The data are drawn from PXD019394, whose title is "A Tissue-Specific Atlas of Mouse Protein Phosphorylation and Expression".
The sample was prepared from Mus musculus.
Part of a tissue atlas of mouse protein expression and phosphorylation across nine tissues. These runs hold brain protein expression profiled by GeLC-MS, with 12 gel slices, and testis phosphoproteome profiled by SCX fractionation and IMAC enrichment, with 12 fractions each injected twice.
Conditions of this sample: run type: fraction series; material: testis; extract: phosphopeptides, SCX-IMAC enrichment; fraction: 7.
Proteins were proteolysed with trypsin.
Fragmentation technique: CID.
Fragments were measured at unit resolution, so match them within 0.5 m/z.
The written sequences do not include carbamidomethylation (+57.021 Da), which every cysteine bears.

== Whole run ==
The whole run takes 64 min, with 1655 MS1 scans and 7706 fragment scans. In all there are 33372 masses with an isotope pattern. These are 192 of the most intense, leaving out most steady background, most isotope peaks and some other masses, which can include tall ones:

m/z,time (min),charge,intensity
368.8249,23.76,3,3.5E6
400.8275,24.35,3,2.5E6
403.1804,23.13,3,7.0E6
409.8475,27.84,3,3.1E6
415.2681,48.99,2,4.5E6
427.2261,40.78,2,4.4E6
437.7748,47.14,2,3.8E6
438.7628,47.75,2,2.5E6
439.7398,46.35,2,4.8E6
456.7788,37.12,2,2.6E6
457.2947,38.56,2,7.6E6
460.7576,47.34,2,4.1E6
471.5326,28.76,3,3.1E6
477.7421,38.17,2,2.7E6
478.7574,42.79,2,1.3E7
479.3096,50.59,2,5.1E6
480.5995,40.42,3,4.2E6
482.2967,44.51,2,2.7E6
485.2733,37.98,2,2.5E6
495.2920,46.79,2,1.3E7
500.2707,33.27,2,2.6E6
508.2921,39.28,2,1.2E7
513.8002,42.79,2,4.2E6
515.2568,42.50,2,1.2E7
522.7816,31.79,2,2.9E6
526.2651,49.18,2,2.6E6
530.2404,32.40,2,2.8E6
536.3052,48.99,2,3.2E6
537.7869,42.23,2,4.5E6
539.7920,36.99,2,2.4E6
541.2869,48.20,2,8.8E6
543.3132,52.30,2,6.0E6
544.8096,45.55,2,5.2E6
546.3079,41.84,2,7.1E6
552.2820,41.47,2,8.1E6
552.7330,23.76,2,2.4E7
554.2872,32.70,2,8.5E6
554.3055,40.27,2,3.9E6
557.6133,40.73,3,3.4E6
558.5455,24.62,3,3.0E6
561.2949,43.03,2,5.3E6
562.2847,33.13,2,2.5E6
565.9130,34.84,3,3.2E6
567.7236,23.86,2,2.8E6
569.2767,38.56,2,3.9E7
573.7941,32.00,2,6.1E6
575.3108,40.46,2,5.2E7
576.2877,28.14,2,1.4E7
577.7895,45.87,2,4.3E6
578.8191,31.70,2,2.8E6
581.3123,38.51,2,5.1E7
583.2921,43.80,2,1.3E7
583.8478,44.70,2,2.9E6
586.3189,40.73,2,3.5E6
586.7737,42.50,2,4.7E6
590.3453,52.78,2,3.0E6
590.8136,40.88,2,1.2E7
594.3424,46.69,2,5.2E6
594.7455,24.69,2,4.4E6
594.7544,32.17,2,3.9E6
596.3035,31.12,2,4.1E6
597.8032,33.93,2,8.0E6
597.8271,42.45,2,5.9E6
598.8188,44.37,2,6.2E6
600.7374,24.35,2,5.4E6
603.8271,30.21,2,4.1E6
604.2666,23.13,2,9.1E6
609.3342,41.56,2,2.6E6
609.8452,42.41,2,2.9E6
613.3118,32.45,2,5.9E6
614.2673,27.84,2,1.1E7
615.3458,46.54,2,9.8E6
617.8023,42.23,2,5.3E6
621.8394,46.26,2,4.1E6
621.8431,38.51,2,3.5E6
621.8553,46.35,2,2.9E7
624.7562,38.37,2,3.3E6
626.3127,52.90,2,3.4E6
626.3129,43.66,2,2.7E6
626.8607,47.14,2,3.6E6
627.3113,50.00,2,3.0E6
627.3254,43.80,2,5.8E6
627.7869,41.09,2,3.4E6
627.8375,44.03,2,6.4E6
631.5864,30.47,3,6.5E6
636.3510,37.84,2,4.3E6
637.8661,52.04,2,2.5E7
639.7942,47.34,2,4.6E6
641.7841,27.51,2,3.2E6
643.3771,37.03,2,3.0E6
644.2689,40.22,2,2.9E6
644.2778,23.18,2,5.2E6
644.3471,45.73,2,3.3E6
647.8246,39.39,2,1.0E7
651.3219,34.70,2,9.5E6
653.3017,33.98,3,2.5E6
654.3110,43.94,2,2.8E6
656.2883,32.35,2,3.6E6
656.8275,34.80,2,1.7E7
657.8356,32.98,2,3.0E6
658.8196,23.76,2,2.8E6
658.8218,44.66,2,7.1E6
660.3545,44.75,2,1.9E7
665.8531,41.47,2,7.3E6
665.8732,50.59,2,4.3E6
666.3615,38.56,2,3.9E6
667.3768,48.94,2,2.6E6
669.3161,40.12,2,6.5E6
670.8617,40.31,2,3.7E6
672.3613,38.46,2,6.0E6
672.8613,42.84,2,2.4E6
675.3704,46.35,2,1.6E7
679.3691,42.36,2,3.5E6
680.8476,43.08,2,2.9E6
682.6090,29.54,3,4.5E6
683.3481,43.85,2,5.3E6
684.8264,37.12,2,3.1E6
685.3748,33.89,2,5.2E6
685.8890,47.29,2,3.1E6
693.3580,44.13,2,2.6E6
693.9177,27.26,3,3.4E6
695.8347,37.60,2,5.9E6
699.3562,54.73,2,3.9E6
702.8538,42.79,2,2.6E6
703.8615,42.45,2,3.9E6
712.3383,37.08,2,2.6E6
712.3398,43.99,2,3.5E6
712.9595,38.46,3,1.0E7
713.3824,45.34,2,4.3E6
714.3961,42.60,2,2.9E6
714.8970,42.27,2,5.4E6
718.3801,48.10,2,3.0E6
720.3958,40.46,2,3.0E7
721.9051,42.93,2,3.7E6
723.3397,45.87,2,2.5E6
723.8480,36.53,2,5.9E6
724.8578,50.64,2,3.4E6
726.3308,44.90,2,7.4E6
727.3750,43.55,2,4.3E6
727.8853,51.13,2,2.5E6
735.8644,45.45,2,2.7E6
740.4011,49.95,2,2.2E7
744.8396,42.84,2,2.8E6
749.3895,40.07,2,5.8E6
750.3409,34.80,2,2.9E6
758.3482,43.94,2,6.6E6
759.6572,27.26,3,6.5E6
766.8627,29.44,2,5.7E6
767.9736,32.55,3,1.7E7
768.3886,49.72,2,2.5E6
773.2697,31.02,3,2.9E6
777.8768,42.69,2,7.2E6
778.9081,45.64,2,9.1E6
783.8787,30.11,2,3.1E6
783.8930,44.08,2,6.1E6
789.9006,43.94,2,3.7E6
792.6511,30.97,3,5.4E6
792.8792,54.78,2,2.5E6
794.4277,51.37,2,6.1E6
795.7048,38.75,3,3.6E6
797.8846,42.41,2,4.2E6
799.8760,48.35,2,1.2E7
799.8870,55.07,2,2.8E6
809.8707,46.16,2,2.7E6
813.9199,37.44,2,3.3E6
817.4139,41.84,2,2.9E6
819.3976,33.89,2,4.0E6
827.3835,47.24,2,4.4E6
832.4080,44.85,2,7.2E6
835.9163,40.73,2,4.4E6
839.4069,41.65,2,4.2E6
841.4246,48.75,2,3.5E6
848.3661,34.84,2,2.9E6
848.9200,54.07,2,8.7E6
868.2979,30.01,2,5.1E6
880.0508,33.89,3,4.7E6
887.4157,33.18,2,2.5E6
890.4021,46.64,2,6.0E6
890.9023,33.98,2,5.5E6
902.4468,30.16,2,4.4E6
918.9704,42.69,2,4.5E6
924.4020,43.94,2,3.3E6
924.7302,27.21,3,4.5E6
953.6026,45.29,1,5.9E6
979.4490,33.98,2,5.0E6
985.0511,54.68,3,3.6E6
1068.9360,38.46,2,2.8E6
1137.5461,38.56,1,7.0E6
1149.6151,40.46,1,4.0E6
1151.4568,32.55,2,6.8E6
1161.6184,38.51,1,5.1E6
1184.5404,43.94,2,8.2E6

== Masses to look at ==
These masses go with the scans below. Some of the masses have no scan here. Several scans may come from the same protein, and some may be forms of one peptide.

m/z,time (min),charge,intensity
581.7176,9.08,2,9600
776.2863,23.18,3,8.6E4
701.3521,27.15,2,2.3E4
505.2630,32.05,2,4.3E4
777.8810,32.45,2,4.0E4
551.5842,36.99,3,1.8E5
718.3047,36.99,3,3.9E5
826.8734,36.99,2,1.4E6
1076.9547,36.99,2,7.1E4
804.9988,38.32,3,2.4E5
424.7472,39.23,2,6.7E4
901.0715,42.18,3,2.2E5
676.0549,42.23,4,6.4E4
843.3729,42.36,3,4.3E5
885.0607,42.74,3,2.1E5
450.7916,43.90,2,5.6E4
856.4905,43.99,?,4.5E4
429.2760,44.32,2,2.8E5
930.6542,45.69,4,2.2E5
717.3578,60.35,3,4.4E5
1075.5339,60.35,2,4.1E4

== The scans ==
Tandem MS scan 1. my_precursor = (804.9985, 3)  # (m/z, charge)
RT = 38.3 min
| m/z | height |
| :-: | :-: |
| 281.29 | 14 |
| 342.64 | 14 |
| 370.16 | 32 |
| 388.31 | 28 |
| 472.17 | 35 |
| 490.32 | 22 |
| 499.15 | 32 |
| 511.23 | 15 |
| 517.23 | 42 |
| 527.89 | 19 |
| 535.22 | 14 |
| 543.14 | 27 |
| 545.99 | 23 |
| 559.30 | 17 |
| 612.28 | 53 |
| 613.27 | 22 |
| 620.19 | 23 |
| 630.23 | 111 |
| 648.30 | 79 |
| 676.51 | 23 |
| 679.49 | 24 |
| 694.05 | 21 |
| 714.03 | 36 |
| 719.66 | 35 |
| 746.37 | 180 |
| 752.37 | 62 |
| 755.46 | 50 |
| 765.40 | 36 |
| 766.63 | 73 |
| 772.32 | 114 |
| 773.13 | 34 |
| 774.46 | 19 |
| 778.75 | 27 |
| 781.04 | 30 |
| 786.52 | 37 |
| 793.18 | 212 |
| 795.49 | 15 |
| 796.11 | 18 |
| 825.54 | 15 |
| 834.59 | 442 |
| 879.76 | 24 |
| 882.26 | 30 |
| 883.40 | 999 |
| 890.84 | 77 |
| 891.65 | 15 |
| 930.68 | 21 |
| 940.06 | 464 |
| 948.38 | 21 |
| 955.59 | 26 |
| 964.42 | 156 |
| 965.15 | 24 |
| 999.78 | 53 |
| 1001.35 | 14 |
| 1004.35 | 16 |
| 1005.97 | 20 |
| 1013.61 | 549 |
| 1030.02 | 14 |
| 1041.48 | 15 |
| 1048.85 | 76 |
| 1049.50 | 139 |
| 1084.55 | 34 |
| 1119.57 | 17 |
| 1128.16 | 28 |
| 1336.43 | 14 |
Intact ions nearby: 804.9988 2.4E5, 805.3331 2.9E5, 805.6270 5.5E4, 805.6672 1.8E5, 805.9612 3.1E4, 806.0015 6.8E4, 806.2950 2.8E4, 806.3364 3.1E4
Peptide: ASSAAFLPS(ph)DSEEGEEERPSHT [60%]; alternatively ASSAAFLPSDS(ph)EEGEEERPSHT [20%]
Positional isomers that this scan does not fully resolve.
Protein: Meiosis 1 arrest protein (M1ap, Q9Z0E1)
Interpreted peaks for the leading candidate: 370.16 (b(5)-H2O) | 388.31 (b(5)) | 517.23 (b(6)-H2O) | 630.23 (b(7)-H2O) | 648.30 (b(7)) | 746.37 (y(20)-H2O^3) | 772.32 (p-H3PO4^3) | 834.59 (y(15)-H3PO4^2 or y(14)^2) | 883.40 (y(15)^2) | 890.84 (y(16)-H3PO4^2) | 940.06 (y(16)^2) | 964.42 (y(17)-H3PO4^2) | 1013.61 (y(17)^2) | 1048.85 (y(18)^2) | 1084.55 (y(19)^2) | 1128.16 (y(20)^2)

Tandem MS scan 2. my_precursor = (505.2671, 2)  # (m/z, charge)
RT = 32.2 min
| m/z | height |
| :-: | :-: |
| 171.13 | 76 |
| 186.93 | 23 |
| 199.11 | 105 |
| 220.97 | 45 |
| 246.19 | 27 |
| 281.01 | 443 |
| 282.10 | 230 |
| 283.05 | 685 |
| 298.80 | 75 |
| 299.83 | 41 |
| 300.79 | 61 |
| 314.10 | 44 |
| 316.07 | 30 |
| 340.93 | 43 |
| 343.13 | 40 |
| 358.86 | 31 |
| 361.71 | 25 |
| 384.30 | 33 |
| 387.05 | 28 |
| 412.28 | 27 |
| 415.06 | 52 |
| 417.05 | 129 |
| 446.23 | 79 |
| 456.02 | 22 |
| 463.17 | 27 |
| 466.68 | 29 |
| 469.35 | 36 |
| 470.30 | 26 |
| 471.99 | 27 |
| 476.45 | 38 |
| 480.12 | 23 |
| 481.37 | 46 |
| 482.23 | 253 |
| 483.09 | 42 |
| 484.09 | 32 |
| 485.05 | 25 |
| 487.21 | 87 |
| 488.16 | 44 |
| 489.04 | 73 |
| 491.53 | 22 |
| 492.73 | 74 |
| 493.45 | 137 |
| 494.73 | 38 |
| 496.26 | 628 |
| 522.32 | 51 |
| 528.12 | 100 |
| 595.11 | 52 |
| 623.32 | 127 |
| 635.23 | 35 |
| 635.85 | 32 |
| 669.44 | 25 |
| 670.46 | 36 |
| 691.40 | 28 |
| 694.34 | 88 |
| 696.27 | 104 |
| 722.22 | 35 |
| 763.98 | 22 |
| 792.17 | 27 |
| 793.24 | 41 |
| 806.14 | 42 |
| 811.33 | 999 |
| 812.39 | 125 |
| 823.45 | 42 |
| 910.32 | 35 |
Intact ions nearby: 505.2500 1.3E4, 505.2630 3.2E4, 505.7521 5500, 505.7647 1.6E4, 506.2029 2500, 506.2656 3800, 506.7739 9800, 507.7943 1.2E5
Peptide: VVDTLYDGK [90%]
Protein: Tight junction protein 2 (Tjp2, Q9Z0U1)
Interpreted peaks: 171.13 (a(2)) | 199.11 (b(2)) | 314.10 (b(3)) | 415.06 (b(4)) | 482.23 (y(4)) | 483.09 (y(4) iso1) | 496.26 (p-H2O^2) | 528.12 (b(5)) | 691.40 (b(6)) | 696.27 (y(6)) | 793.24 (y(7)-H2O) | 811.33 (y(7)) | 812.39 (y(7) iso1) | 910.32 (y(8))

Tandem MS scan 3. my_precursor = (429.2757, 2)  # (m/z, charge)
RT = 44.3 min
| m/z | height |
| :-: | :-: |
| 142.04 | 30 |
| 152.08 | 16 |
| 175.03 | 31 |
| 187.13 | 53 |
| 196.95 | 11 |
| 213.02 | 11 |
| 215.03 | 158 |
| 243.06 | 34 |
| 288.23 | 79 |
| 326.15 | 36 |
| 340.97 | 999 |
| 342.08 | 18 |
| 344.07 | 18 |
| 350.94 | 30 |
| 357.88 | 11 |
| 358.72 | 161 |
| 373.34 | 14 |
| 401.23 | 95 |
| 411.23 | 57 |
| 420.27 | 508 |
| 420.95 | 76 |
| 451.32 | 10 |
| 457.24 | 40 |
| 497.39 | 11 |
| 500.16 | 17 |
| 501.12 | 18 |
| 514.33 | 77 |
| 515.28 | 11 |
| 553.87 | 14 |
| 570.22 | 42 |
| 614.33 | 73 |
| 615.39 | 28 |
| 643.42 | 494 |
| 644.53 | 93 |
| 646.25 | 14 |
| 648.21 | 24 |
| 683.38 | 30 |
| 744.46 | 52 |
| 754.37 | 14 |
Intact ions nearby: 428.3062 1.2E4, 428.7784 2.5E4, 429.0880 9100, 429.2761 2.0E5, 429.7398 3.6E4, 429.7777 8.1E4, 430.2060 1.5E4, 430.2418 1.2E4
Peptide: LTELLLR [50%]; alternatively LTELILR [50%]
The I/L forms fit the peaks equally well.
Protein: NADPH:adrenodoxin oxidoreductase, mitochondrial (Fdxr, Q61578) (or a close relative)
Interpreted peaks for the leading candidate: 175.03 (y(1)) | 187.13 (a(2)) | 215.03 (b(2)) | 288.23 (y(2)) | 326.15 (b(3)-H2O) | 401.23 (y(3)) | 420.27 (p-H2O^2) | 457.24 (b(4)) | 514.33 (y(4)) | 515.28 (y(4) iso1) | 570.22 (b(5)) | 643.42 (y(5)) | 644.53 (y(5) iso1) | 683.38 (b(6)) | 744.46 (y(6))

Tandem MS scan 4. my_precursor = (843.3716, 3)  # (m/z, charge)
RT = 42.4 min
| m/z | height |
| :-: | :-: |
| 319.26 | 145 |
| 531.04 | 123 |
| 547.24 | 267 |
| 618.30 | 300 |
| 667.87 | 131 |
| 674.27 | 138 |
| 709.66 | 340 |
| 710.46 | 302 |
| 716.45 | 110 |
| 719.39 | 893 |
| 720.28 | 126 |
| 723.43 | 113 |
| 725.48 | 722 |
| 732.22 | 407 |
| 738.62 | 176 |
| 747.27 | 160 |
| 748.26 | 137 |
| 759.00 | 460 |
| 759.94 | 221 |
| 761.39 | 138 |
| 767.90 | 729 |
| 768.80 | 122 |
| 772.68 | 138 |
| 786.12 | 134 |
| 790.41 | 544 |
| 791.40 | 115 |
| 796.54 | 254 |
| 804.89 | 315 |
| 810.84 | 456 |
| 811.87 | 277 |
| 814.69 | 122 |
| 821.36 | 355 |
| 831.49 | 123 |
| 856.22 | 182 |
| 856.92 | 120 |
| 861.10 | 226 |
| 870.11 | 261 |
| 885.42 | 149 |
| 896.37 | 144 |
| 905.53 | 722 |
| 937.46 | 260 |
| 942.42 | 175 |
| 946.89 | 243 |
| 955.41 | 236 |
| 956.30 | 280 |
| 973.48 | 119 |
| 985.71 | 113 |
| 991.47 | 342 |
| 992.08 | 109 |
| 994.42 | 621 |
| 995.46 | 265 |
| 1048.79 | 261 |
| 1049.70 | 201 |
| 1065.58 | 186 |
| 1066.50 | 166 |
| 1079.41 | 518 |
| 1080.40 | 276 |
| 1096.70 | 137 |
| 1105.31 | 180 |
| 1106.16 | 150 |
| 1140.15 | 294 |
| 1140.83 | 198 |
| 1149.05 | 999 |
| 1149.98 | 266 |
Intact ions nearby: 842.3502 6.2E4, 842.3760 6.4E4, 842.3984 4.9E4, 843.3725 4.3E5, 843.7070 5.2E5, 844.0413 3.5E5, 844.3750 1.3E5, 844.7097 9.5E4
Peptide: GPGERS(ph)SQEAPSAEAGFATADLSGR [55%]; alternatively GPGERSS(ph)QEAPSAEAGFATADLSGR [45%]
Positional isomers that this scan does not fully resolve.
Protein: Coordinator of PRMT5 and differentiation stimulator (Coprs, Q9CQ13)
Interpreted peaks for the leading candidate: 319.26 (y(3)) | 547.24 (y(5)) | 618.30 (y(6)) | 667.87 (b(13)^2 or y(14)-H2O^2) | 719.39 (y(7)) | 720.28 (y(7) iso1) | 723.43 (b(14)-H2O^2) | 725.48 (y(15)^2) | 732.22 (b(14)^2) | 747.27 (b(16)-H3PO4^2) | 767.90 (b(15)^2) | 790.41 (y(8)) | 791.40 (y(8) iso1) | 796.54 (b(16)^2) | 810.84 (p-H3PO4^3) | 821.36 (b(17)-H3PO4^2) | 870.11 (b(17)^2) | 896.37 (b(18)-H2O^2) | 905.53 (b(18)^2) | 937.46 (y(9)) | 942.42 (b(20)-H3PO4^2) | 946.89 (b(19)-H2O^2) | 991.47 (b(20)^2) | 994.42 (y(10)) | 995.46 (y(10) iso1) | 1065.58 (y(11)) | 1079.41 (b(10)) | 1080.40 (b(10) iso1) | 1140.15 (b(23)-H2O^2) | 1149.05 (b(23)^2)

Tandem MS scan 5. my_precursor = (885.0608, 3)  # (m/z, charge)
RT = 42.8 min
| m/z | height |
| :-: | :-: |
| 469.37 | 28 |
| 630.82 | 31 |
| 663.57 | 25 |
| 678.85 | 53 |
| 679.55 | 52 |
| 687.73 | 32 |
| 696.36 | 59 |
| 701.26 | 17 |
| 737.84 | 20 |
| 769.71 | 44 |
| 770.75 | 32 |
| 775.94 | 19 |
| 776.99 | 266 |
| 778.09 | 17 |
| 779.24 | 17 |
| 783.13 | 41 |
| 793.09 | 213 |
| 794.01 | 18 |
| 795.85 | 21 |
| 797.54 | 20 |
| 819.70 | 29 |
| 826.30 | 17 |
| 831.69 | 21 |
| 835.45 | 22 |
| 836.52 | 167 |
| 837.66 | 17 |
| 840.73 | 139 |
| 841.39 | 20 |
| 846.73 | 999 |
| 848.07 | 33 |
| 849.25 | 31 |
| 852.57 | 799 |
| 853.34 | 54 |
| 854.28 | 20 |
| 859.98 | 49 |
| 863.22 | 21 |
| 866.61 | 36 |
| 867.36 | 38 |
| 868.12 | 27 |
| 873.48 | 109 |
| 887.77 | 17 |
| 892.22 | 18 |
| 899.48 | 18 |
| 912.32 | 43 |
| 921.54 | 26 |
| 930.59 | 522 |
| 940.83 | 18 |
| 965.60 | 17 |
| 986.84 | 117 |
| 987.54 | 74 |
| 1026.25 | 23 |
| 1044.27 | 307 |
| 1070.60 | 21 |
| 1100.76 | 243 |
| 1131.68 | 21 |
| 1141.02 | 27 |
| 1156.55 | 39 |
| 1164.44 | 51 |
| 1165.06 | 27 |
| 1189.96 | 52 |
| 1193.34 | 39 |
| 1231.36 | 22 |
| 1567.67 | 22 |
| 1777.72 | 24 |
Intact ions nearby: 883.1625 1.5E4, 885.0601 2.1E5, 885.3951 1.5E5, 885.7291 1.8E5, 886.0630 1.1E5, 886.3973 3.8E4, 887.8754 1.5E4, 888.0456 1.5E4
Peptide: S(ph)TGQLNLSTSPINSSGHLGCNGDTR [60%]; alternatively ST(ph)GQLNLSTSPINSSGHLGCNGDTR [35%]
Positional isomers that this scan does not fully resolve.
Protein: FRY like transcription coactivator (Fryl, F8VQ05)
Interpreted peaks for the leading candidate: 469.37 (b(5)-H3PO4) | 630.82 (y(12)^2) | 678.85 (y(13)-H2O^2) | 687.73 (y(13)^2) | 696.36 (b(7)-H3PO4) | 776.99 (y(22)^3) | 793.09 (y(15)^2) | 795.85 (y(23)^3) | 836.52 (y(16)^2) | 852.57 (p-H3PO4^3) | 921.54 (y(18)-H2O^2) | 930.59 (y(18)^2) | 986.84 (y(19)^2) | 1044.27 (y(20)^2) | 1100.76 (y(21)^2) | 1164.44 (y(22)^2) | 1193.34 (y(23)^2) | 1567.67 (b(15))

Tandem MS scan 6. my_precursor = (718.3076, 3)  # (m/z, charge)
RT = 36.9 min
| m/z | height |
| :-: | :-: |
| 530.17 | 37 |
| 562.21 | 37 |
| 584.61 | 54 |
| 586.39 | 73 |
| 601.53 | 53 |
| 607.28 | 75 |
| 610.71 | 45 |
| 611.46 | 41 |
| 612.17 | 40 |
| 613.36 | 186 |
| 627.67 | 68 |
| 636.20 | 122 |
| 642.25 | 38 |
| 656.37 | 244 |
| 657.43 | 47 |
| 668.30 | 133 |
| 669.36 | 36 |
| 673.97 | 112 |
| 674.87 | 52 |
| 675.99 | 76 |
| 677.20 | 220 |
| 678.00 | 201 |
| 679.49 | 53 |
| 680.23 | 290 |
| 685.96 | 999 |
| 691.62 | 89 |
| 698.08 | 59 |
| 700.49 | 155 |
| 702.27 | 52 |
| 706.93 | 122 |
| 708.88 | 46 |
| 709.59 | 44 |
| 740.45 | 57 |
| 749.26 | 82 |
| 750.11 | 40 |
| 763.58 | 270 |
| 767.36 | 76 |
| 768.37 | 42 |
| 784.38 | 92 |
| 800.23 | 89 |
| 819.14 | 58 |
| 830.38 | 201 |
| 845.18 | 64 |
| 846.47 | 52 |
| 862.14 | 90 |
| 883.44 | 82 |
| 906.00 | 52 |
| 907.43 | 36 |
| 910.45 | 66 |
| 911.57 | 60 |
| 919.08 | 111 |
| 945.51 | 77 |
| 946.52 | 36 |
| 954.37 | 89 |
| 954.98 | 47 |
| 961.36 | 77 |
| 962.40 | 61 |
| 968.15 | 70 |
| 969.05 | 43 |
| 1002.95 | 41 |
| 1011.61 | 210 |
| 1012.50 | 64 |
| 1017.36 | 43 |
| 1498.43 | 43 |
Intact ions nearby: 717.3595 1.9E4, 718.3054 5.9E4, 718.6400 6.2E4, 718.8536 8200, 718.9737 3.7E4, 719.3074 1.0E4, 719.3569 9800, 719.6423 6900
Peptide: MSNS(ph)QGDGEHFVQPPSEVK [95%]
Protein: Cilia- and flagella-associated protein 36 (Cfap36, Q8C6E0)
Interpreted peaks: 530.17 (b(5)-H3PO4) | 562.21 (b(10)^2) | 636.20 (b(12)-H3PO4^2 or b(11)^2) | 656.37 (y(6)) | 657.43 (y(6) iso1) | 668.30 (y(12)-H2O^2 or b(6)-NH3) | 677.20 (y(12)^2) | 685.96 (p-H3PO4^3) | 700.49 (b(13)-H3PO4^2) | 702.27 (b(7)-H3PO4) | 749.26 (b(13)^2 or b(14)-H3PO4^2) | 763.58 (y(14)^2) | 767.36 (y(7)-NH3) | 768.37 (y(7)-NH3 iso1) | 784.38 (y(7)) | 800.23 (b(7)) | 846.47 (b(15)^2) | 862.14 (y(16)-H3PO4^2) | 883.44 (y(8)) | 919.08 (y(17)-H3PO4^2) | 954.37 (b(17)^2) | 1011.61 (y(18)^2)

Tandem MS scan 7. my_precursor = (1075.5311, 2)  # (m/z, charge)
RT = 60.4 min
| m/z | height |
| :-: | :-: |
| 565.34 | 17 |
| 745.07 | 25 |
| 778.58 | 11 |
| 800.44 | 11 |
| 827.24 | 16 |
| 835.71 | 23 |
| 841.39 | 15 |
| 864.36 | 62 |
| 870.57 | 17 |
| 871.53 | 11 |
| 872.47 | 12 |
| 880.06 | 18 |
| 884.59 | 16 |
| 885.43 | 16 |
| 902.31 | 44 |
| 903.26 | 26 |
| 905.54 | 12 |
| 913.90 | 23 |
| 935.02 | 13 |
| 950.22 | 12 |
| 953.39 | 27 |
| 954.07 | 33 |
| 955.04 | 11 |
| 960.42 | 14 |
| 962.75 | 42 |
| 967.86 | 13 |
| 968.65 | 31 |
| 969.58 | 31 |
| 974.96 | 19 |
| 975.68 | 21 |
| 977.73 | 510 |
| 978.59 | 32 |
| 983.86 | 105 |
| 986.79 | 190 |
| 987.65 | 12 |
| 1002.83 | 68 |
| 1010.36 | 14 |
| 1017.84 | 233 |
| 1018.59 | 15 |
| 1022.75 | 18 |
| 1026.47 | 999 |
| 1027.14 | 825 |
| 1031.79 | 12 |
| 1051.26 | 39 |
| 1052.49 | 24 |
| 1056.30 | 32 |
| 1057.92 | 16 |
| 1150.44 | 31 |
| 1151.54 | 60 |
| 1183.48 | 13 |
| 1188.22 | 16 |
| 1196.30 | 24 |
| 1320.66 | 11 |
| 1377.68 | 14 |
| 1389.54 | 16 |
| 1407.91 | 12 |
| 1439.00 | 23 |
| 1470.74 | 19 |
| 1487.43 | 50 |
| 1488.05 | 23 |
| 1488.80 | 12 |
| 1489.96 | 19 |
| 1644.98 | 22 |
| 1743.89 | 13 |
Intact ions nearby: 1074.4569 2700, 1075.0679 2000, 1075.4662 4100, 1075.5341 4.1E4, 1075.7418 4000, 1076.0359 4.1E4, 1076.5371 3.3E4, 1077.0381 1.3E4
Peptide: LVIGS(ph)LPAHLS(ph)PHLFGGFK [99%]
Protein: E3 ubiquitin-protein ligase ZNRF2 (Znrf2, Q71FD5)
Interpreted peaks: 565.34 (b(6)-H3PO4) | 902.31 (y(8)) | 903.26 (y(8) iso1) | 953.39 (b(18)-H3PO4^2) | 969.58 (y(17)^2) | 1026.47 (p-H3PO4^2) | 1051.26 (y(9)-H2O) | 1150.44 (b(11)-H3PO4) | 1389.54 (y(13)-H3PO4) | 1487.43 (y(13))

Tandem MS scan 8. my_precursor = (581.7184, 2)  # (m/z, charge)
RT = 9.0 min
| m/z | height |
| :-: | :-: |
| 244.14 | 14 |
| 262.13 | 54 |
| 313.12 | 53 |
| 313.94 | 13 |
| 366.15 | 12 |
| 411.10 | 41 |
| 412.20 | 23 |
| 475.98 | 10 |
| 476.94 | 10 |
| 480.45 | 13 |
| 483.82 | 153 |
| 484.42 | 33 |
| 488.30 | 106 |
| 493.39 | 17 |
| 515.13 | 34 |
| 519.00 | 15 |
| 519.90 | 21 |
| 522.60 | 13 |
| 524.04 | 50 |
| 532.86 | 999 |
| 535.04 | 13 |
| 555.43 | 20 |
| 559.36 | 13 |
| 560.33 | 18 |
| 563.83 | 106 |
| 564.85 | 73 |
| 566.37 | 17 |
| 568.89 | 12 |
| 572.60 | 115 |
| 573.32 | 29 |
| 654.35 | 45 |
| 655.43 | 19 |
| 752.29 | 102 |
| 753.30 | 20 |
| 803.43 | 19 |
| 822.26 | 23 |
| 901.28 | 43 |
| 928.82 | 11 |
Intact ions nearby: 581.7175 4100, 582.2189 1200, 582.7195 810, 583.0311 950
Peptide: SRS(ph)PS(ph)PESR [90%]
Protein: Tight junction protein 2 (Tjp2, Q9Z0U1)
Interpreted peaks: 262.13 (y(2)) | 313.12 (b(3)-H3PO4) | 411.10 (b(3)) | 488.30 (y(4)) | 532.86 (p-H3PO4^2) | 572.60 (p-H2O^2) | 654.35 (y(6)-H3PO4) | 655.43 (y(6)-H3PO4 iso1) | 752.29 (y(6)) | 753.30 (y(6) iso1)

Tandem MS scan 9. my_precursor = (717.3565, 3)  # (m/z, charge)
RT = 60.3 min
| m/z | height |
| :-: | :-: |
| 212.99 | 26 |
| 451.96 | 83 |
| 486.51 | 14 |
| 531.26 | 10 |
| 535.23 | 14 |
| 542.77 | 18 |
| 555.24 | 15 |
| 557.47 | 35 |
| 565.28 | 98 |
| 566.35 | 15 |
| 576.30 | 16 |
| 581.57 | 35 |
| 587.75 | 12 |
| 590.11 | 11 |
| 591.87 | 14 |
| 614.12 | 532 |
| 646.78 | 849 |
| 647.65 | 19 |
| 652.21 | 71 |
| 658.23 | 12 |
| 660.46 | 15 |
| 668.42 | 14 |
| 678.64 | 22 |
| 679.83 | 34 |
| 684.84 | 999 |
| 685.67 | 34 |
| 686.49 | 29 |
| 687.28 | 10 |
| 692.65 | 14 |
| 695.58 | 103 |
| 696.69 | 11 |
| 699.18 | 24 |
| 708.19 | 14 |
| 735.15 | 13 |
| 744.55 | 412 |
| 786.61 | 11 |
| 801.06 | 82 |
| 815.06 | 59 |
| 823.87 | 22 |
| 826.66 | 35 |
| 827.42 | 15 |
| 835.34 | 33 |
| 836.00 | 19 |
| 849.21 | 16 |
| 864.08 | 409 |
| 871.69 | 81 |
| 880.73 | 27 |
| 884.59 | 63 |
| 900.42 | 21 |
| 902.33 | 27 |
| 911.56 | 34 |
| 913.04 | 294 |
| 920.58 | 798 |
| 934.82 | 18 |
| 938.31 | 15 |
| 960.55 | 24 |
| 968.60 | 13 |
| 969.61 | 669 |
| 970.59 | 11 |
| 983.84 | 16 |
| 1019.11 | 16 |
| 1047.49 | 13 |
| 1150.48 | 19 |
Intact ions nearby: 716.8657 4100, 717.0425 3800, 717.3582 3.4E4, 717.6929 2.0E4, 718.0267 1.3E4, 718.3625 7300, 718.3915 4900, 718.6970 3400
Peptide: LVIGS(ph)LPAHLS(ph)PHLFGGFK [99%]
Protein: E3 ubiquitin-protein ligase ZNRF2 (Znrf2, Q71FD5)
Interpreted peaks: 212.99 (b(2)) | 451.96 (y(8)^2) | 557.47 (y(15)-H3PO4^3) | 565.28 (b(6)-H3PO4) | 566.35 (b(6)-H3PO4 iso1) | 646.78 (y(17)^3 or y(12)-H3PO4^2) | 679.83 (y(18)^3) | 684.84 (p-H3PO4^3) | 695.58 (y(13)-H3PO4^2 or y(12)^2) | 744.55 (y(13)^2) | 801.06 (y(14)^2) | 835.34 (y(15)-H3PO4^2) | 864.08 (y(16)-H3PO4^2) | 871.69 (b(15)^2) | 900.42 (b(16)^2) | 902.33 (y(8)) | 913.04 (y(16)^2) | 960.55 (y(17)-H2O^2) | 969.61 (y(17)^2)

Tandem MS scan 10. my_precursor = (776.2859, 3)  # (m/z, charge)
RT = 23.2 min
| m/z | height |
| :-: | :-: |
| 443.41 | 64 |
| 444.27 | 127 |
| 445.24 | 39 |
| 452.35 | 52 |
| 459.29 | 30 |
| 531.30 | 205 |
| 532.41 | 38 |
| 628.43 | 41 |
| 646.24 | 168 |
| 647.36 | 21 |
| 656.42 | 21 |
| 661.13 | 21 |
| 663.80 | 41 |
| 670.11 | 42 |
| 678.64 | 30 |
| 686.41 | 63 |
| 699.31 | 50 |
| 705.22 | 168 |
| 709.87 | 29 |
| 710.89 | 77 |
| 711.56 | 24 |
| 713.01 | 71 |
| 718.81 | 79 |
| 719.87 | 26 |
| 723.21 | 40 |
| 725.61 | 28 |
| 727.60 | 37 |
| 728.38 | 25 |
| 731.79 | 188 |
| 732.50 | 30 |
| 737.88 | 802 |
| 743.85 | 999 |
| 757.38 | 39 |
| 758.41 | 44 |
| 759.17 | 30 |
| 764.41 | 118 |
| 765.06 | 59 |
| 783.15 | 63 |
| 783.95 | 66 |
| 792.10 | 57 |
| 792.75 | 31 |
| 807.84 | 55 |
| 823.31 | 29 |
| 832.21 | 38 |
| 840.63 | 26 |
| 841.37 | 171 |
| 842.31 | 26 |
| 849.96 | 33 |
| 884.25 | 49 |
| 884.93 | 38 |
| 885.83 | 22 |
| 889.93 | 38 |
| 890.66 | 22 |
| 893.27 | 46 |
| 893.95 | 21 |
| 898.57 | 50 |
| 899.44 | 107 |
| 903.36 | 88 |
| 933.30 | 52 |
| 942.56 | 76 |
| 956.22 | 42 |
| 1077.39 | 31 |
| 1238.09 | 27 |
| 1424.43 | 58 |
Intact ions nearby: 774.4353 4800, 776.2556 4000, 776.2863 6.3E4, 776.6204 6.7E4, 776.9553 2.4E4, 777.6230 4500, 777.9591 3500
Peptide: RQSSSS(ph)AGDS(ph)DGEQEDSPATR [45%]; alternatively RQSSS(ph)SAGDS(ph)DGEQEDSPATR [25%]; alternatively RQSSS(ph)S(ph)AGDSDGEQEDSPATR [10%]; alternatively RQSS(ph)SSAGDS(ph)DGEQEDSPATR [5%]
Positional isomers that this scan does not fully resolve.
Protein: N-alpha-acetyltransferase 38, NatC auxiliary subunit (Naa38, Q9D2U5)
Interpreted peaks for the leading candidate: 444.27 (y(4)) | 445.24 (y(4) iso1) | 459.29 (b(4)) | 531.30 (y(5)) | 532.41 (y(5) iso1) | 646.24 (y(6)) | 647.36 (y(6) iso1) | 663.80 (b(13)-H3PO4^2) | 757.38 (y(7)-H2O) | 807.84 (y(15)^2) | 823.31 (b(8)-H2O) | 841.37 (b(8) or b(15)^2) | 849.96 (b(16)-H3PO4^2) | 893.27 (b(17)-H3PO4^2) | 903.36 (y(8)) | 1424.43 (b(13))

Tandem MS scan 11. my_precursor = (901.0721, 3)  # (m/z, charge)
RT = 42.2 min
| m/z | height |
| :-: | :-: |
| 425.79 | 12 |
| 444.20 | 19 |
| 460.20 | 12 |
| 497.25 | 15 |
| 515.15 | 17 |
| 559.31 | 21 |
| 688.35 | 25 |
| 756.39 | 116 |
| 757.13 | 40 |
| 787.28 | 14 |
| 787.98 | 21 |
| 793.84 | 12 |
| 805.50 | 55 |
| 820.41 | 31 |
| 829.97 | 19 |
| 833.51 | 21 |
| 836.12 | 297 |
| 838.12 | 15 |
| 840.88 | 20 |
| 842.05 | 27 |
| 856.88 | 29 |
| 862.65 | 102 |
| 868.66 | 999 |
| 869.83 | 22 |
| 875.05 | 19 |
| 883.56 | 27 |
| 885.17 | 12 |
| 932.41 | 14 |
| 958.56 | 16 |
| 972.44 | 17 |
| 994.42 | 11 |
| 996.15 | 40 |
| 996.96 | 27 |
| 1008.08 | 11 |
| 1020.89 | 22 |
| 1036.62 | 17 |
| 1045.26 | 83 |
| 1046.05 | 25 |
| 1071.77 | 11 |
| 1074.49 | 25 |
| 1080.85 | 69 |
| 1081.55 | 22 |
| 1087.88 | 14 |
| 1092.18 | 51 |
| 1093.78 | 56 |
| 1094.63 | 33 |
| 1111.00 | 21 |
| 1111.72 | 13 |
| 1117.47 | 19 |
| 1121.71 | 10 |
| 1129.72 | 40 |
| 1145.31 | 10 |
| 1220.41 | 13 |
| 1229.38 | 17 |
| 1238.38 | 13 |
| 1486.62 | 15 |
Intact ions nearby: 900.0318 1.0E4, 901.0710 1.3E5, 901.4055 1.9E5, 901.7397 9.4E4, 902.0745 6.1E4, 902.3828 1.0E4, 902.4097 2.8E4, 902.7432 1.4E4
Peptide: SGVAEAPGGS(ph)KAPS(ph)IDGKEDLDLAEK [90%]
Protein: Bromodomain-containing protein 8 (Brd8, Q8R3B7)
Interpreted peaks: 559.31 (y(10)^2) | 688.35 (y(6)) | 756.39 (y(14)-H3PO4^2) | 805.50 (y(14)^2) | 836.12 (b(18)-H3PO4^2) | 840.88 (y(15)^2) | 868.66 (p-H3PO4^3) | 1045.26 (y(20)-H3PO4^2 or y(19)^2) | 1074.49 (b(12)-H2O) | 1080.85 (y(21)-H3PO4^2) | 1486.62 (b(16)-H3PO4)

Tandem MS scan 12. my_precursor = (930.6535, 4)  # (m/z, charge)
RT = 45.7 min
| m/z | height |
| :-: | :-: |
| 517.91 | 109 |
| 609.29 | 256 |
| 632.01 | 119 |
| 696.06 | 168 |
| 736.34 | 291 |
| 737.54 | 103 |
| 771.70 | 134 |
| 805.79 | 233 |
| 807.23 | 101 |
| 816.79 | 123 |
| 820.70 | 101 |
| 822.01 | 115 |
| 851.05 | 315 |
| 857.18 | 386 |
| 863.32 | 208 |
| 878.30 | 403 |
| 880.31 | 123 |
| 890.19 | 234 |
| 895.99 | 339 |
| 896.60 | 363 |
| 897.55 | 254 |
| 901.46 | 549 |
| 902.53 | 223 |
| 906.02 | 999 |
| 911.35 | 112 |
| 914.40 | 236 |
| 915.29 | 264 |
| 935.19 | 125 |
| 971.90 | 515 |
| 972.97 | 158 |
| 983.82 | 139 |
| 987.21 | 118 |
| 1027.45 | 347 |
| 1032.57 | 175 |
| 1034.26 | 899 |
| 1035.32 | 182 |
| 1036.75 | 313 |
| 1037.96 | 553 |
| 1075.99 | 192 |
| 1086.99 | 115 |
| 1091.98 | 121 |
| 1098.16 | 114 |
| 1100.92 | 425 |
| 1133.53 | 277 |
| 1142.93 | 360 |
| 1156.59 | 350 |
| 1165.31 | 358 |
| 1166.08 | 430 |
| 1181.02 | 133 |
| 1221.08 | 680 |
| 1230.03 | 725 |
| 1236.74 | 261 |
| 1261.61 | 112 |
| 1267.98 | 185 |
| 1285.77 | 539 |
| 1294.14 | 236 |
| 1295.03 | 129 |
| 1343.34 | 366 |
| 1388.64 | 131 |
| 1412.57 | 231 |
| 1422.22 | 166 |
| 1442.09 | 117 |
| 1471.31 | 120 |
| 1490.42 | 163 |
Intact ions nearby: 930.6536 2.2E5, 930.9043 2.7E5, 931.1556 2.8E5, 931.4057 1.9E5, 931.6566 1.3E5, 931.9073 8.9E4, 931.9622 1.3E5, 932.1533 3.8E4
Peptide: YMAENPTAGVVQEEEEDNLEY(ph)DSDGNPIAPSKK [55%]; alternatively YMAENPTAGVVQEEEEDNLEYDS(ph)DGNPIAPSKK [25%]; alternatively YMAENPTAGVVQEEEEDNLEYDSDGNPIAPS(ph)KK [15%]
Positional isomers that this scan does not fully resolve.
Protein: ATP-dependent RNA helicase DDX42 (Ddx42, Q810A7)
Interpreted peaks for the leading candidate: 609.29 (b(5)) | 736.34 (y(13)^2) | 807.23 (b(7)) | 863.32 (y(22)^3) | 878.30 (b(8)) | 880.31 (b(16)-H2O^2) | 895.99 (y(23)^3) | 911.35 (y(9)) | 914.40 (y(16)^2) | 935.19 (b(9)) | 971.90 (y(17)^2 or y(26)^3) | 1034.26 (b(10)) | 1035.32 (b(10) iso1) | 1036.75 (y(18)^2) | 1037.96 (y(28)^3) | 1075.99 (y(29)^3) | 1100.92 (y(19)^2) | 1133.53 (b(11)) | 1165.31 (y(20)^2) | 1230.03 (y(21)^2) | 1261.61 (b(12)) | 1294.14 (y(22)^2) | 1343.34 (y(23)^2) | 1490.42 (b(26)^2)

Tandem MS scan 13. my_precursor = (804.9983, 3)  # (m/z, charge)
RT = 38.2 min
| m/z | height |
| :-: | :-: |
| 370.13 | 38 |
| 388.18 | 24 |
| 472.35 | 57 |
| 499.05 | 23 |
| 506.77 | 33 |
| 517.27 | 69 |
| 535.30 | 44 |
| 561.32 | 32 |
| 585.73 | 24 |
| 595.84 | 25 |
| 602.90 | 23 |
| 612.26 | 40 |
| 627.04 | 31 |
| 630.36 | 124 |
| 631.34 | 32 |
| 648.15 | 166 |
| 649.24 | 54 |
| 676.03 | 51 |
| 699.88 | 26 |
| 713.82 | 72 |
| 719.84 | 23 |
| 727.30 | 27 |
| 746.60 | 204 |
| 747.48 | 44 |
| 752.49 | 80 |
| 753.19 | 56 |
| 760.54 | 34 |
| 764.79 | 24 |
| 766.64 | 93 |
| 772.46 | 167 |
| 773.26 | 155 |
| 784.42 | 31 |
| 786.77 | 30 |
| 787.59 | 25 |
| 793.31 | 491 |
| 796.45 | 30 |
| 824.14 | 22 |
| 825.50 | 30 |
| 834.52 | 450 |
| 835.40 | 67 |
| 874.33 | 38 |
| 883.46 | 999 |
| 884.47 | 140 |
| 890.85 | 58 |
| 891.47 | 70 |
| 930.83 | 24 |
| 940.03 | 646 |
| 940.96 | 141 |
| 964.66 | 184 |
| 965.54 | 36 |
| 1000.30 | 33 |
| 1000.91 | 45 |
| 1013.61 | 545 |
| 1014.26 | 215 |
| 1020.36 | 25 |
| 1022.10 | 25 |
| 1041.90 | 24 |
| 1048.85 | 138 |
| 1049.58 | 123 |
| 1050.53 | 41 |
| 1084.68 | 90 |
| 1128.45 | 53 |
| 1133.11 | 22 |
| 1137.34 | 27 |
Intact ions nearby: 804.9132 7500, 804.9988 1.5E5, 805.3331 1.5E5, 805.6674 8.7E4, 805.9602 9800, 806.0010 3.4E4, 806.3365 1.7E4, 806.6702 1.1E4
Peptide: ASSAAFLPS(ph)DSEEGEEERPSHT [50%]; alternatively ASSAAFLPSDS(ph)EEGEEERPSHT [25%]; alternatively ASSAAFLPSDSEEGEEERPS(ph)HT [5%]
Positional isomers that this scan does not fully resolve.
Protein: Meiosis 1 arrest protein (M1ap, Q9Z0E1)
Interpreted peaks for the leading candidate: 370.13 (b(5)-H2O) | 388.18 (b(5)) | 517.27 (b(6)-H2O) | 535.30 (b(6)) | 630.36 (b(7)-H2O) | 631.34 (b(7)-H2O iso1) | 648.15 (b(7)) | 649.24 (b(7) iso1) | 772.46 (p-H3PO4^3) | 834.52 (y(15)-H3PO4^2 or y(14)^2) | 883.46 (y(15)^2) | 890.85 (y(16)-H3PO4^2) | 940.03 (y(16)^2) | 964.66 (y(17)-H3PO4^2) | 1013.61 (y(17)^2) | 1048.85 (y(18)^2) | 1084.68 (y(19)^2)

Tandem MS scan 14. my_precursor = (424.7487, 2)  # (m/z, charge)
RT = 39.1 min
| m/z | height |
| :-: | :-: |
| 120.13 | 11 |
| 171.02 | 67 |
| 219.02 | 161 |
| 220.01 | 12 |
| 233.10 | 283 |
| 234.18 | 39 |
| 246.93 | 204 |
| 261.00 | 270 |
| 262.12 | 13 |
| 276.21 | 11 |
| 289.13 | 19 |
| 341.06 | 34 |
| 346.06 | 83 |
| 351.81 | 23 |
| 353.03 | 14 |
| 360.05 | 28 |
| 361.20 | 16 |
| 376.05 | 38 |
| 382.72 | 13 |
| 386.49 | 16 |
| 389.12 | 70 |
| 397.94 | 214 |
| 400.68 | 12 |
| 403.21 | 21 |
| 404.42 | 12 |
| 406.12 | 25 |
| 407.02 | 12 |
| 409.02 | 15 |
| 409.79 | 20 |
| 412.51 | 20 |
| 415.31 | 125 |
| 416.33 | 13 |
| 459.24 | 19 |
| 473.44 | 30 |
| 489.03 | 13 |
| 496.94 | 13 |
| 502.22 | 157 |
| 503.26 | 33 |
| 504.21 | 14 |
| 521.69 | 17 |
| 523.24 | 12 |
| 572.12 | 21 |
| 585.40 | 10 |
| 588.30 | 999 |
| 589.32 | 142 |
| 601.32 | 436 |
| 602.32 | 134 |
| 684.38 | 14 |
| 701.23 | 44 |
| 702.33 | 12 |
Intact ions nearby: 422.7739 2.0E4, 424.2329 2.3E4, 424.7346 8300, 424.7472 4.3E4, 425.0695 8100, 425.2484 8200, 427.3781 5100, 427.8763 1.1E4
Peptide: FIDIAAAK [85%]
Protein: DnaJ homolog subfamily C member 3 (Dnajc3, Q91YW3)
Interpreted peaks: 233.10 (a(2)) | 261.00 (b(2)) | 360.05 (y(4)) | 376.05 (b(3)) | 588.30 (y(6)) | 589.32 (y(6) iso1) | 701.23 (y(7))

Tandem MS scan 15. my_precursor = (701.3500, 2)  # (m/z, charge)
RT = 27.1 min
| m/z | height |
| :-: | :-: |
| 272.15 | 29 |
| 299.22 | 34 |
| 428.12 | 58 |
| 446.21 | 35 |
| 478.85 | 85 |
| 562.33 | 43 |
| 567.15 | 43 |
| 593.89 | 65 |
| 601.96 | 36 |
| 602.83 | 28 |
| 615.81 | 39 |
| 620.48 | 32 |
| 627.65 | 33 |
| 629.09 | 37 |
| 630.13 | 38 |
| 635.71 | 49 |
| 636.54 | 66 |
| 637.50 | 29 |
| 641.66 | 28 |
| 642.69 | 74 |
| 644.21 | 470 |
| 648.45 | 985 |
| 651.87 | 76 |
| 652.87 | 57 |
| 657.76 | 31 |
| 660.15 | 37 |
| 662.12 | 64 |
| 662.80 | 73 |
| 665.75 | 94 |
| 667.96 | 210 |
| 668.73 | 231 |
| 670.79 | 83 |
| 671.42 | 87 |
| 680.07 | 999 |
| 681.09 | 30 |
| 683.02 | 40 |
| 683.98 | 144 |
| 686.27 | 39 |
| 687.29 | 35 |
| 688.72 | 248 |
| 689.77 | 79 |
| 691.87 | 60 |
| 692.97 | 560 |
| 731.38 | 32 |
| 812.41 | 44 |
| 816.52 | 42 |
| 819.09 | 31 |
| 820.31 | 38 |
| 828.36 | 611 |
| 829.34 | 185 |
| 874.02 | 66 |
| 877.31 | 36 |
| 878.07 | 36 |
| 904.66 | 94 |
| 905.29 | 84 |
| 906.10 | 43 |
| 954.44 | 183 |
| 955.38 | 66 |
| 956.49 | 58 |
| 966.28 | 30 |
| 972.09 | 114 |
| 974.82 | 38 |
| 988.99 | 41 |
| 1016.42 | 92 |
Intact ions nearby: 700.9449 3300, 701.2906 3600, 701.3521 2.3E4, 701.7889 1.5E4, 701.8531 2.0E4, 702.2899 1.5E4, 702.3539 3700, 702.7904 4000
Peptide: (carb)-TATEKPGVEEAAR [85%]
Protein: NADPH:adrenodoxin oxidoreductase, mitochondrial (Fdxr, Q61578)
Interpreted peaks: 478.85 (y(9)^2 or b(9)^2) | 671.42 (b(6)) | 731.38 (y(7)) | 828.36 (y(8)) | 829.34 (y(8) iso1)

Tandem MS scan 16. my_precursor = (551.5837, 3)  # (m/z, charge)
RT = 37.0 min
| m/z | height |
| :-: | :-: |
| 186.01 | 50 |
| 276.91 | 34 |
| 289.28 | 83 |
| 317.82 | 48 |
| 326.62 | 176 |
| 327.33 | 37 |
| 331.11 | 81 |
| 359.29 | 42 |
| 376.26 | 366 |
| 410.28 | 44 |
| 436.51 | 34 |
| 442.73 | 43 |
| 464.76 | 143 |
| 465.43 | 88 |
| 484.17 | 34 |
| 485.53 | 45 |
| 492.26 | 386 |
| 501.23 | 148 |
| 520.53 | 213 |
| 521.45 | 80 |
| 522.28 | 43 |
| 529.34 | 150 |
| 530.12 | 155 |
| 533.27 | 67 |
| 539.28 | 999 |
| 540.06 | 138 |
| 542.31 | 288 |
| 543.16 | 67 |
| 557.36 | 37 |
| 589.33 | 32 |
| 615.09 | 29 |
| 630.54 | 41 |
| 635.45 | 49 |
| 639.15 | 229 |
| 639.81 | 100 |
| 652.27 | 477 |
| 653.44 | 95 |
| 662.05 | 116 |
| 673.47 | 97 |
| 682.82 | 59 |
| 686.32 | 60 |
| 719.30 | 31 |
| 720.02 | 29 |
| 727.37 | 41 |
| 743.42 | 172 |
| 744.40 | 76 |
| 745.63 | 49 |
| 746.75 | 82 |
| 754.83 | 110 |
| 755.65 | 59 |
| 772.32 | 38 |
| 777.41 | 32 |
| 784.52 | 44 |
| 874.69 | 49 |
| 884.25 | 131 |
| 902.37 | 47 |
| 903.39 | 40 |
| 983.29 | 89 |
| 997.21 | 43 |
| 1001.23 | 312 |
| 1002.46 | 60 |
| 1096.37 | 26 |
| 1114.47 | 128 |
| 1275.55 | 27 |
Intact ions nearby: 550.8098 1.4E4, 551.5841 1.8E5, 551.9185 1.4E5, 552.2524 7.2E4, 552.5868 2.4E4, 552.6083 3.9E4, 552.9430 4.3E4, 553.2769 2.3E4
Peptide: GSADPEEESVLYSNR [99%]
Protein: Mitochondrial import receptor subunit TOM34 (Tomm34, Q9CYG7)
Interpreted peaks: 289.28 (y(2)) | 326.62 (y(5)^2) | 331.11 (b(4)) | 376.26 (y(3)) | 442.73 (b(9)-H2O^2) | 484.17 (y(8)^2) | 492.26 (b(10)-H2O^2) | 501.23 (b(10)^2) | 539.28 (y(4)) | 557.36 (b(6)) | 639.15 (b(12)^2) | 652.27 (y(5)) | 653.44 (y(5) iso1) | 662.05 (y(11)^2) | 682.82 (b(13)^2) | 686.32 (b(7)) | 719.30 (y(12)^2) | 754.83 (y(13)^2) | 884.25 (b(9)-H2O) | 902.37 (b(9)) | 1001.23 (b(10)) | 1114.47 (b(11))

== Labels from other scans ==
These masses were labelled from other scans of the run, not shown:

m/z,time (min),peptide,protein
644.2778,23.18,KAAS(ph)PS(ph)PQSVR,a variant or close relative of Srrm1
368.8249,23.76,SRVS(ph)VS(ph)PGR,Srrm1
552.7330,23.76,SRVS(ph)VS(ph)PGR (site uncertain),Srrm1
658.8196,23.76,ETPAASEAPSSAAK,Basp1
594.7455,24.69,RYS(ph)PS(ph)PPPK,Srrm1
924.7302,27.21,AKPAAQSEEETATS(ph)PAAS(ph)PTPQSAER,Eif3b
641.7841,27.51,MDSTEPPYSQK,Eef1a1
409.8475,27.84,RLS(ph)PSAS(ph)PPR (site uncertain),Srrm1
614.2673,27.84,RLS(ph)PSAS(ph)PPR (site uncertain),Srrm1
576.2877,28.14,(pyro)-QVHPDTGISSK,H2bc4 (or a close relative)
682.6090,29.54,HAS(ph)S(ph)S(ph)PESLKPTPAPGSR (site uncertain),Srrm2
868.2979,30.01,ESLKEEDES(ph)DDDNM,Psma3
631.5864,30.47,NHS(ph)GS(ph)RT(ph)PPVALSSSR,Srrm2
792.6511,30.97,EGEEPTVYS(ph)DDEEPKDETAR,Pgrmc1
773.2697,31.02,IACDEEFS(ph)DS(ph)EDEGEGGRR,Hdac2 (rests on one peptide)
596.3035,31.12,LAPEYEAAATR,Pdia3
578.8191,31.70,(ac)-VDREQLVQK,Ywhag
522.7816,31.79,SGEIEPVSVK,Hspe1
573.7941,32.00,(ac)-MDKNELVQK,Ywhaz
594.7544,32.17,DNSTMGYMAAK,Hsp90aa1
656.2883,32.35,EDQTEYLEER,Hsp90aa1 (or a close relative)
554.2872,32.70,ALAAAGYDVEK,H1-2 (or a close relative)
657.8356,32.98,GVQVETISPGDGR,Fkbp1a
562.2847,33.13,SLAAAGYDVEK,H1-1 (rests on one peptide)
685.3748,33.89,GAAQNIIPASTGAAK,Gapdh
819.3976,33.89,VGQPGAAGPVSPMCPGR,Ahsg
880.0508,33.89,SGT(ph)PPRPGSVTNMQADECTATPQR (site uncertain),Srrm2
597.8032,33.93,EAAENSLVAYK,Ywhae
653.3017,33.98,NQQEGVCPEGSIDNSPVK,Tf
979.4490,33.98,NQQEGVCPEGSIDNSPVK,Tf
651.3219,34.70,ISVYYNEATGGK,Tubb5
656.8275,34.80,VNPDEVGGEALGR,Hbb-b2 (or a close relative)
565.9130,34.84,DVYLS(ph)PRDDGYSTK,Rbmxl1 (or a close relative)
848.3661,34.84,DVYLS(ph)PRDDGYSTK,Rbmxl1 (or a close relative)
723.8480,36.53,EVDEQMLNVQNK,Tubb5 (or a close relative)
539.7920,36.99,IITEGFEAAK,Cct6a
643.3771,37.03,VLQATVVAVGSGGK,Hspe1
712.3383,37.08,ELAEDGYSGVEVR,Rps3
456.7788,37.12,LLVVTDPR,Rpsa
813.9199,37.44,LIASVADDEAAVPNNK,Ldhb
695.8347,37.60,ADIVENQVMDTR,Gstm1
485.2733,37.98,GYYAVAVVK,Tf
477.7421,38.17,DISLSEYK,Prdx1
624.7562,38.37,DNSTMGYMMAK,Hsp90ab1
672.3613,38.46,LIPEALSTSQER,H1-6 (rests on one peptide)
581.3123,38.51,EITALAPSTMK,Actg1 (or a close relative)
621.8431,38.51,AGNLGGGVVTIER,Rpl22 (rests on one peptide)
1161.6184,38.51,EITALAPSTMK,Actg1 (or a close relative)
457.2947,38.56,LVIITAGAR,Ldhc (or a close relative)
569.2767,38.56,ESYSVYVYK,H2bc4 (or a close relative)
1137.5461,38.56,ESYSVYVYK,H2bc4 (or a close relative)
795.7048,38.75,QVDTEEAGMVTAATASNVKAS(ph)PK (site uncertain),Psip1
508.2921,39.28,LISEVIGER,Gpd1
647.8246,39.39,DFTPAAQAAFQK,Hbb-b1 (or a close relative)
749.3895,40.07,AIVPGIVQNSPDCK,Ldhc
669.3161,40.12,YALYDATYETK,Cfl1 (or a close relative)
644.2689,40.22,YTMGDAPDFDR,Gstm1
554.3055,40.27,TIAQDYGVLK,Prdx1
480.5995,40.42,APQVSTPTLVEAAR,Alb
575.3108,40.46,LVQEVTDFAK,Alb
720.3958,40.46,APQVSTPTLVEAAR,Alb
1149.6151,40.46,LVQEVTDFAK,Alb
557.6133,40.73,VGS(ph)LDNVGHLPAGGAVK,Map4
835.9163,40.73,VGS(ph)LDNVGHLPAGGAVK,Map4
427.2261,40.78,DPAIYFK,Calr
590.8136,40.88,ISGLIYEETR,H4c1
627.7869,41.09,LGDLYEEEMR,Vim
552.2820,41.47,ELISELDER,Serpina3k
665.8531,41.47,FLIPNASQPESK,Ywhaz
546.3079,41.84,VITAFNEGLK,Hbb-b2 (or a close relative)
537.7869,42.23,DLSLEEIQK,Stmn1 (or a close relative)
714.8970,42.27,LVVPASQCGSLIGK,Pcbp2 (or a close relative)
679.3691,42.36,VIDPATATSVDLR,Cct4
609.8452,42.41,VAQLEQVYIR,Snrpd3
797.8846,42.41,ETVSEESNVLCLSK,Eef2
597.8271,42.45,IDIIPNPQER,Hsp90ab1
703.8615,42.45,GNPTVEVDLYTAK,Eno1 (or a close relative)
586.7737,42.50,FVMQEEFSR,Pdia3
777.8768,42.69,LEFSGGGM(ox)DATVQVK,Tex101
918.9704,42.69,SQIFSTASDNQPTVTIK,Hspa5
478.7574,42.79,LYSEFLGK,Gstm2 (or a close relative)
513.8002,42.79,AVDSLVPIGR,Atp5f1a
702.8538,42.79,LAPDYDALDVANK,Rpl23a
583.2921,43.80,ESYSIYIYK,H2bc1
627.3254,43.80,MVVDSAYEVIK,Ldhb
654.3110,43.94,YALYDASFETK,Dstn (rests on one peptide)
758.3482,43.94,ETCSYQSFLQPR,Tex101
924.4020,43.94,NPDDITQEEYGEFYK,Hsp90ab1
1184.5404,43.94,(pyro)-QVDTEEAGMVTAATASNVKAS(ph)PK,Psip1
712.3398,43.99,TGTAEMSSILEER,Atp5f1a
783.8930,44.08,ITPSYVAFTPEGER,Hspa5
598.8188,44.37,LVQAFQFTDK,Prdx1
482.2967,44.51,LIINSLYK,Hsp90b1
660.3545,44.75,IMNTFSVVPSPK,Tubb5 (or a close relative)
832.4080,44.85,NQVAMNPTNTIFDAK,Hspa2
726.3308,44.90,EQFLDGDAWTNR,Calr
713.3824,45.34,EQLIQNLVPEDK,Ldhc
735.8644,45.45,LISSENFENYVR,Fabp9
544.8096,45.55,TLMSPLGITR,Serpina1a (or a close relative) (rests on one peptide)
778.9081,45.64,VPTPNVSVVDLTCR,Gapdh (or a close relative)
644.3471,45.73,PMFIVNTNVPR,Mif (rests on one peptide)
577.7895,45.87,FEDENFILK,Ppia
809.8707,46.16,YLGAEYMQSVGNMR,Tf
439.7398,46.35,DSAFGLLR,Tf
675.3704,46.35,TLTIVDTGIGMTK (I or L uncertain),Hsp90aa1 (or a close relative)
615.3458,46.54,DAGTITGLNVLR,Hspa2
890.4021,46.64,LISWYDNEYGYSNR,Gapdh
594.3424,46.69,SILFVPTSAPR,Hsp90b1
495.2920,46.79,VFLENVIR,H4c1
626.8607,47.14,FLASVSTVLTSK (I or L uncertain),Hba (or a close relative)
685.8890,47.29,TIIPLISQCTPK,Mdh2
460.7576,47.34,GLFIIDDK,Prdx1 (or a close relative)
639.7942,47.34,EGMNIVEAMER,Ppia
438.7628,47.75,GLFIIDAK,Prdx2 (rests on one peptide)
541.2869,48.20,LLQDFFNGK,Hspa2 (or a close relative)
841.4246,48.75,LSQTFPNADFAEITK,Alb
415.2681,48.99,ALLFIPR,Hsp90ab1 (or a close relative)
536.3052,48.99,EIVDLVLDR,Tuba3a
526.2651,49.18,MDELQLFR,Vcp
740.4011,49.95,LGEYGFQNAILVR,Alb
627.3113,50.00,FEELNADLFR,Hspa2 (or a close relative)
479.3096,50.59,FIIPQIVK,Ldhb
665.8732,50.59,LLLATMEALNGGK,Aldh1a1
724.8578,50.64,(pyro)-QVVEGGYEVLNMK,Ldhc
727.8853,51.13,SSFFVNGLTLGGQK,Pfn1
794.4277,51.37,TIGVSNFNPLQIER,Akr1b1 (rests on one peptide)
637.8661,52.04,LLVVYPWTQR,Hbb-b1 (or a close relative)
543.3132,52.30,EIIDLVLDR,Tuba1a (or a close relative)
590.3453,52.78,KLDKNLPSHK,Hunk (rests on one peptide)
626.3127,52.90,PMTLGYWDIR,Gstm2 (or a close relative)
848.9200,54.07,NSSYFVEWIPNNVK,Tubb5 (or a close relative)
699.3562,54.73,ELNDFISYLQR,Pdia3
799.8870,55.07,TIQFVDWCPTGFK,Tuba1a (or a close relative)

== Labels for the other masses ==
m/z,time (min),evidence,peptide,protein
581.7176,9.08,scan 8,SRS(ph)PS(ph)PESR,Tjp2
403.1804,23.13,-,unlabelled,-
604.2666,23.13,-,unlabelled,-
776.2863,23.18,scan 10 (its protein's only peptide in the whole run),RQSSSS(ph)AGDS(ph)DGEQEDSPATR (site uncertain),Naa38 (rests on one peptide)
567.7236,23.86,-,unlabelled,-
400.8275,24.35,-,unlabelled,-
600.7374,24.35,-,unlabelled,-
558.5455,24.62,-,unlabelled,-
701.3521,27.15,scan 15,(carb)-TATEKPGVEEAAR,Fdxr
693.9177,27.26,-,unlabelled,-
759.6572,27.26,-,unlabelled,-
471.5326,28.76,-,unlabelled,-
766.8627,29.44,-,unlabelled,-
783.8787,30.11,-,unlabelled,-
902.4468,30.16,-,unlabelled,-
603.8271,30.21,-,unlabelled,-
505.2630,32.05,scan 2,VVDTLYDGK,Tjp2
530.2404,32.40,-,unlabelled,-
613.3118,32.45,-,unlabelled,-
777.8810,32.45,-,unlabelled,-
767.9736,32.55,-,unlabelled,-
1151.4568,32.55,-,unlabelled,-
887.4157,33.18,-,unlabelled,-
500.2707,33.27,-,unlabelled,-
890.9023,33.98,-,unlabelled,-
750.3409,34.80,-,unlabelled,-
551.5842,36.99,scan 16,GSADPEEESVLYSNR,Tomm34
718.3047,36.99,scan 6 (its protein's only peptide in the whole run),MSNS(ph)QGDGEHFVQPPSEVK,Cfap36 (rests on one peptide)
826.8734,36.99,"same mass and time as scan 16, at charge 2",GSADPEEESVLYSNR,Tomm34
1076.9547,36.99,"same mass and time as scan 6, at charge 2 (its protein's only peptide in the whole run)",MSNS(ph)QGDGEHFVQPPSEVK,Cfap36 (rests on one peptide)
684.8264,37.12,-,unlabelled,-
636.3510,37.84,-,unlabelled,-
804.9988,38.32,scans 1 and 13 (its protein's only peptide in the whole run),ASSAAFLPS(ph)DSEEGEEERPSHT (site uncertain),M1ap (rests on one peptide)
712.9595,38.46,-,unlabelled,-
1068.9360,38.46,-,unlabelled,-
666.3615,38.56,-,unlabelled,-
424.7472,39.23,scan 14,FIDIAAAK,Dnajc3
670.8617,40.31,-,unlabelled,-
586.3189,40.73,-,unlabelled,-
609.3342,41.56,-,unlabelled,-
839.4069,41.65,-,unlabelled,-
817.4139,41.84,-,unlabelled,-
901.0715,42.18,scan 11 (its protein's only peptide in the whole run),SGVAEAPGGS(ph)KAPS(ph)IDGKEDLDLAEK,Brd8 (rests on one peptide)
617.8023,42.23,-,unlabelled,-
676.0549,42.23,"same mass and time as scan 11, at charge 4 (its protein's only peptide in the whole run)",SGVAEAPGGS(ph)KAPS(ph)IDGKEDLDLAEK,Brd8 (rests on one peptide)
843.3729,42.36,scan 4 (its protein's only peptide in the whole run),GPGERS(ph)SQEAPSAEAGFATADLSGR (site uncertain),Coprs (rests on one peptide)
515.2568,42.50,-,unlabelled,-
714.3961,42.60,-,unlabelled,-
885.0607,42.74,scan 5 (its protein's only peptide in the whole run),S(ph)TGQLNLSTSPINSSGHLGCNGDTR (site uncertain),Fryl (rests on one peptide)
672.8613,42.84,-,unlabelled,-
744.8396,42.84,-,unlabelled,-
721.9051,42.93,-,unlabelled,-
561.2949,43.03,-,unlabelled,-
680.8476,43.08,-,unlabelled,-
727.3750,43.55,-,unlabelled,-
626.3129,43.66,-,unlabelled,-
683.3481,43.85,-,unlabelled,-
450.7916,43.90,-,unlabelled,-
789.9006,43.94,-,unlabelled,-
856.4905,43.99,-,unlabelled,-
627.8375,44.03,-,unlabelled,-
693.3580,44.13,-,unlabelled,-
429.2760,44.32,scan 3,LTELLLR (I or L uncertain),Fdxr (or a close relative)
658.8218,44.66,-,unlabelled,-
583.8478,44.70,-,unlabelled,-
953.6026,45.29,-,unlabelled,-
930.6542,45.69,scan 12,YMAENPTAGVVQEEEEDNLEY(ph)DSDGNPIAPSKK (site uncertain),Ddx42
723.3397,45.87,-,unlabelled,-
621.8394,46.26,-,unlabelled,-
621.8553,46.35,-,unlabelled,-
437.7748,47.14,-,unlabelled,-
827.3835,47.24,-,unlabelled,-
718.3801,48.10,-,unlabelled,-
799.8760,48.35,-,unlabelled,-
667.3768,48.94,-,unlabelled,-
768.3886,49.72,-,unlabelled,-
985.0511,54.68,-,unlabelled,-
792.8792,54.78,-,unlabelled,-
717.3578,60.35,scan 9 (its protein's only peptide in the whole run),LVIGS(ph)LPAHLS(ph)PHLFGGFK,Znrf2 (rests on one peptide)
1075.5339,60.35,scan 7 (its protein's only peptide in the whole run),LVIGS(ph)LPAHLS(ph)PHLFGGFK,Znrf2 (rests on one peptide)

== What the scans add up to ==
- Scans 2 and 8: 2 peptides of Tight junction protein 2 (Tjp2, Q9Z0U1). These scans cover residues 263-271 and 613-621 of its 1167 residues.
- Scans 3 and 15: 2 peptides of NADPH:adrenodoxin oxidoreductase, mitochondrial (Fdxr, Q61578). These scans cover residues 279-298 of its 494 residues. 1 of the peptides could also come from a close relative.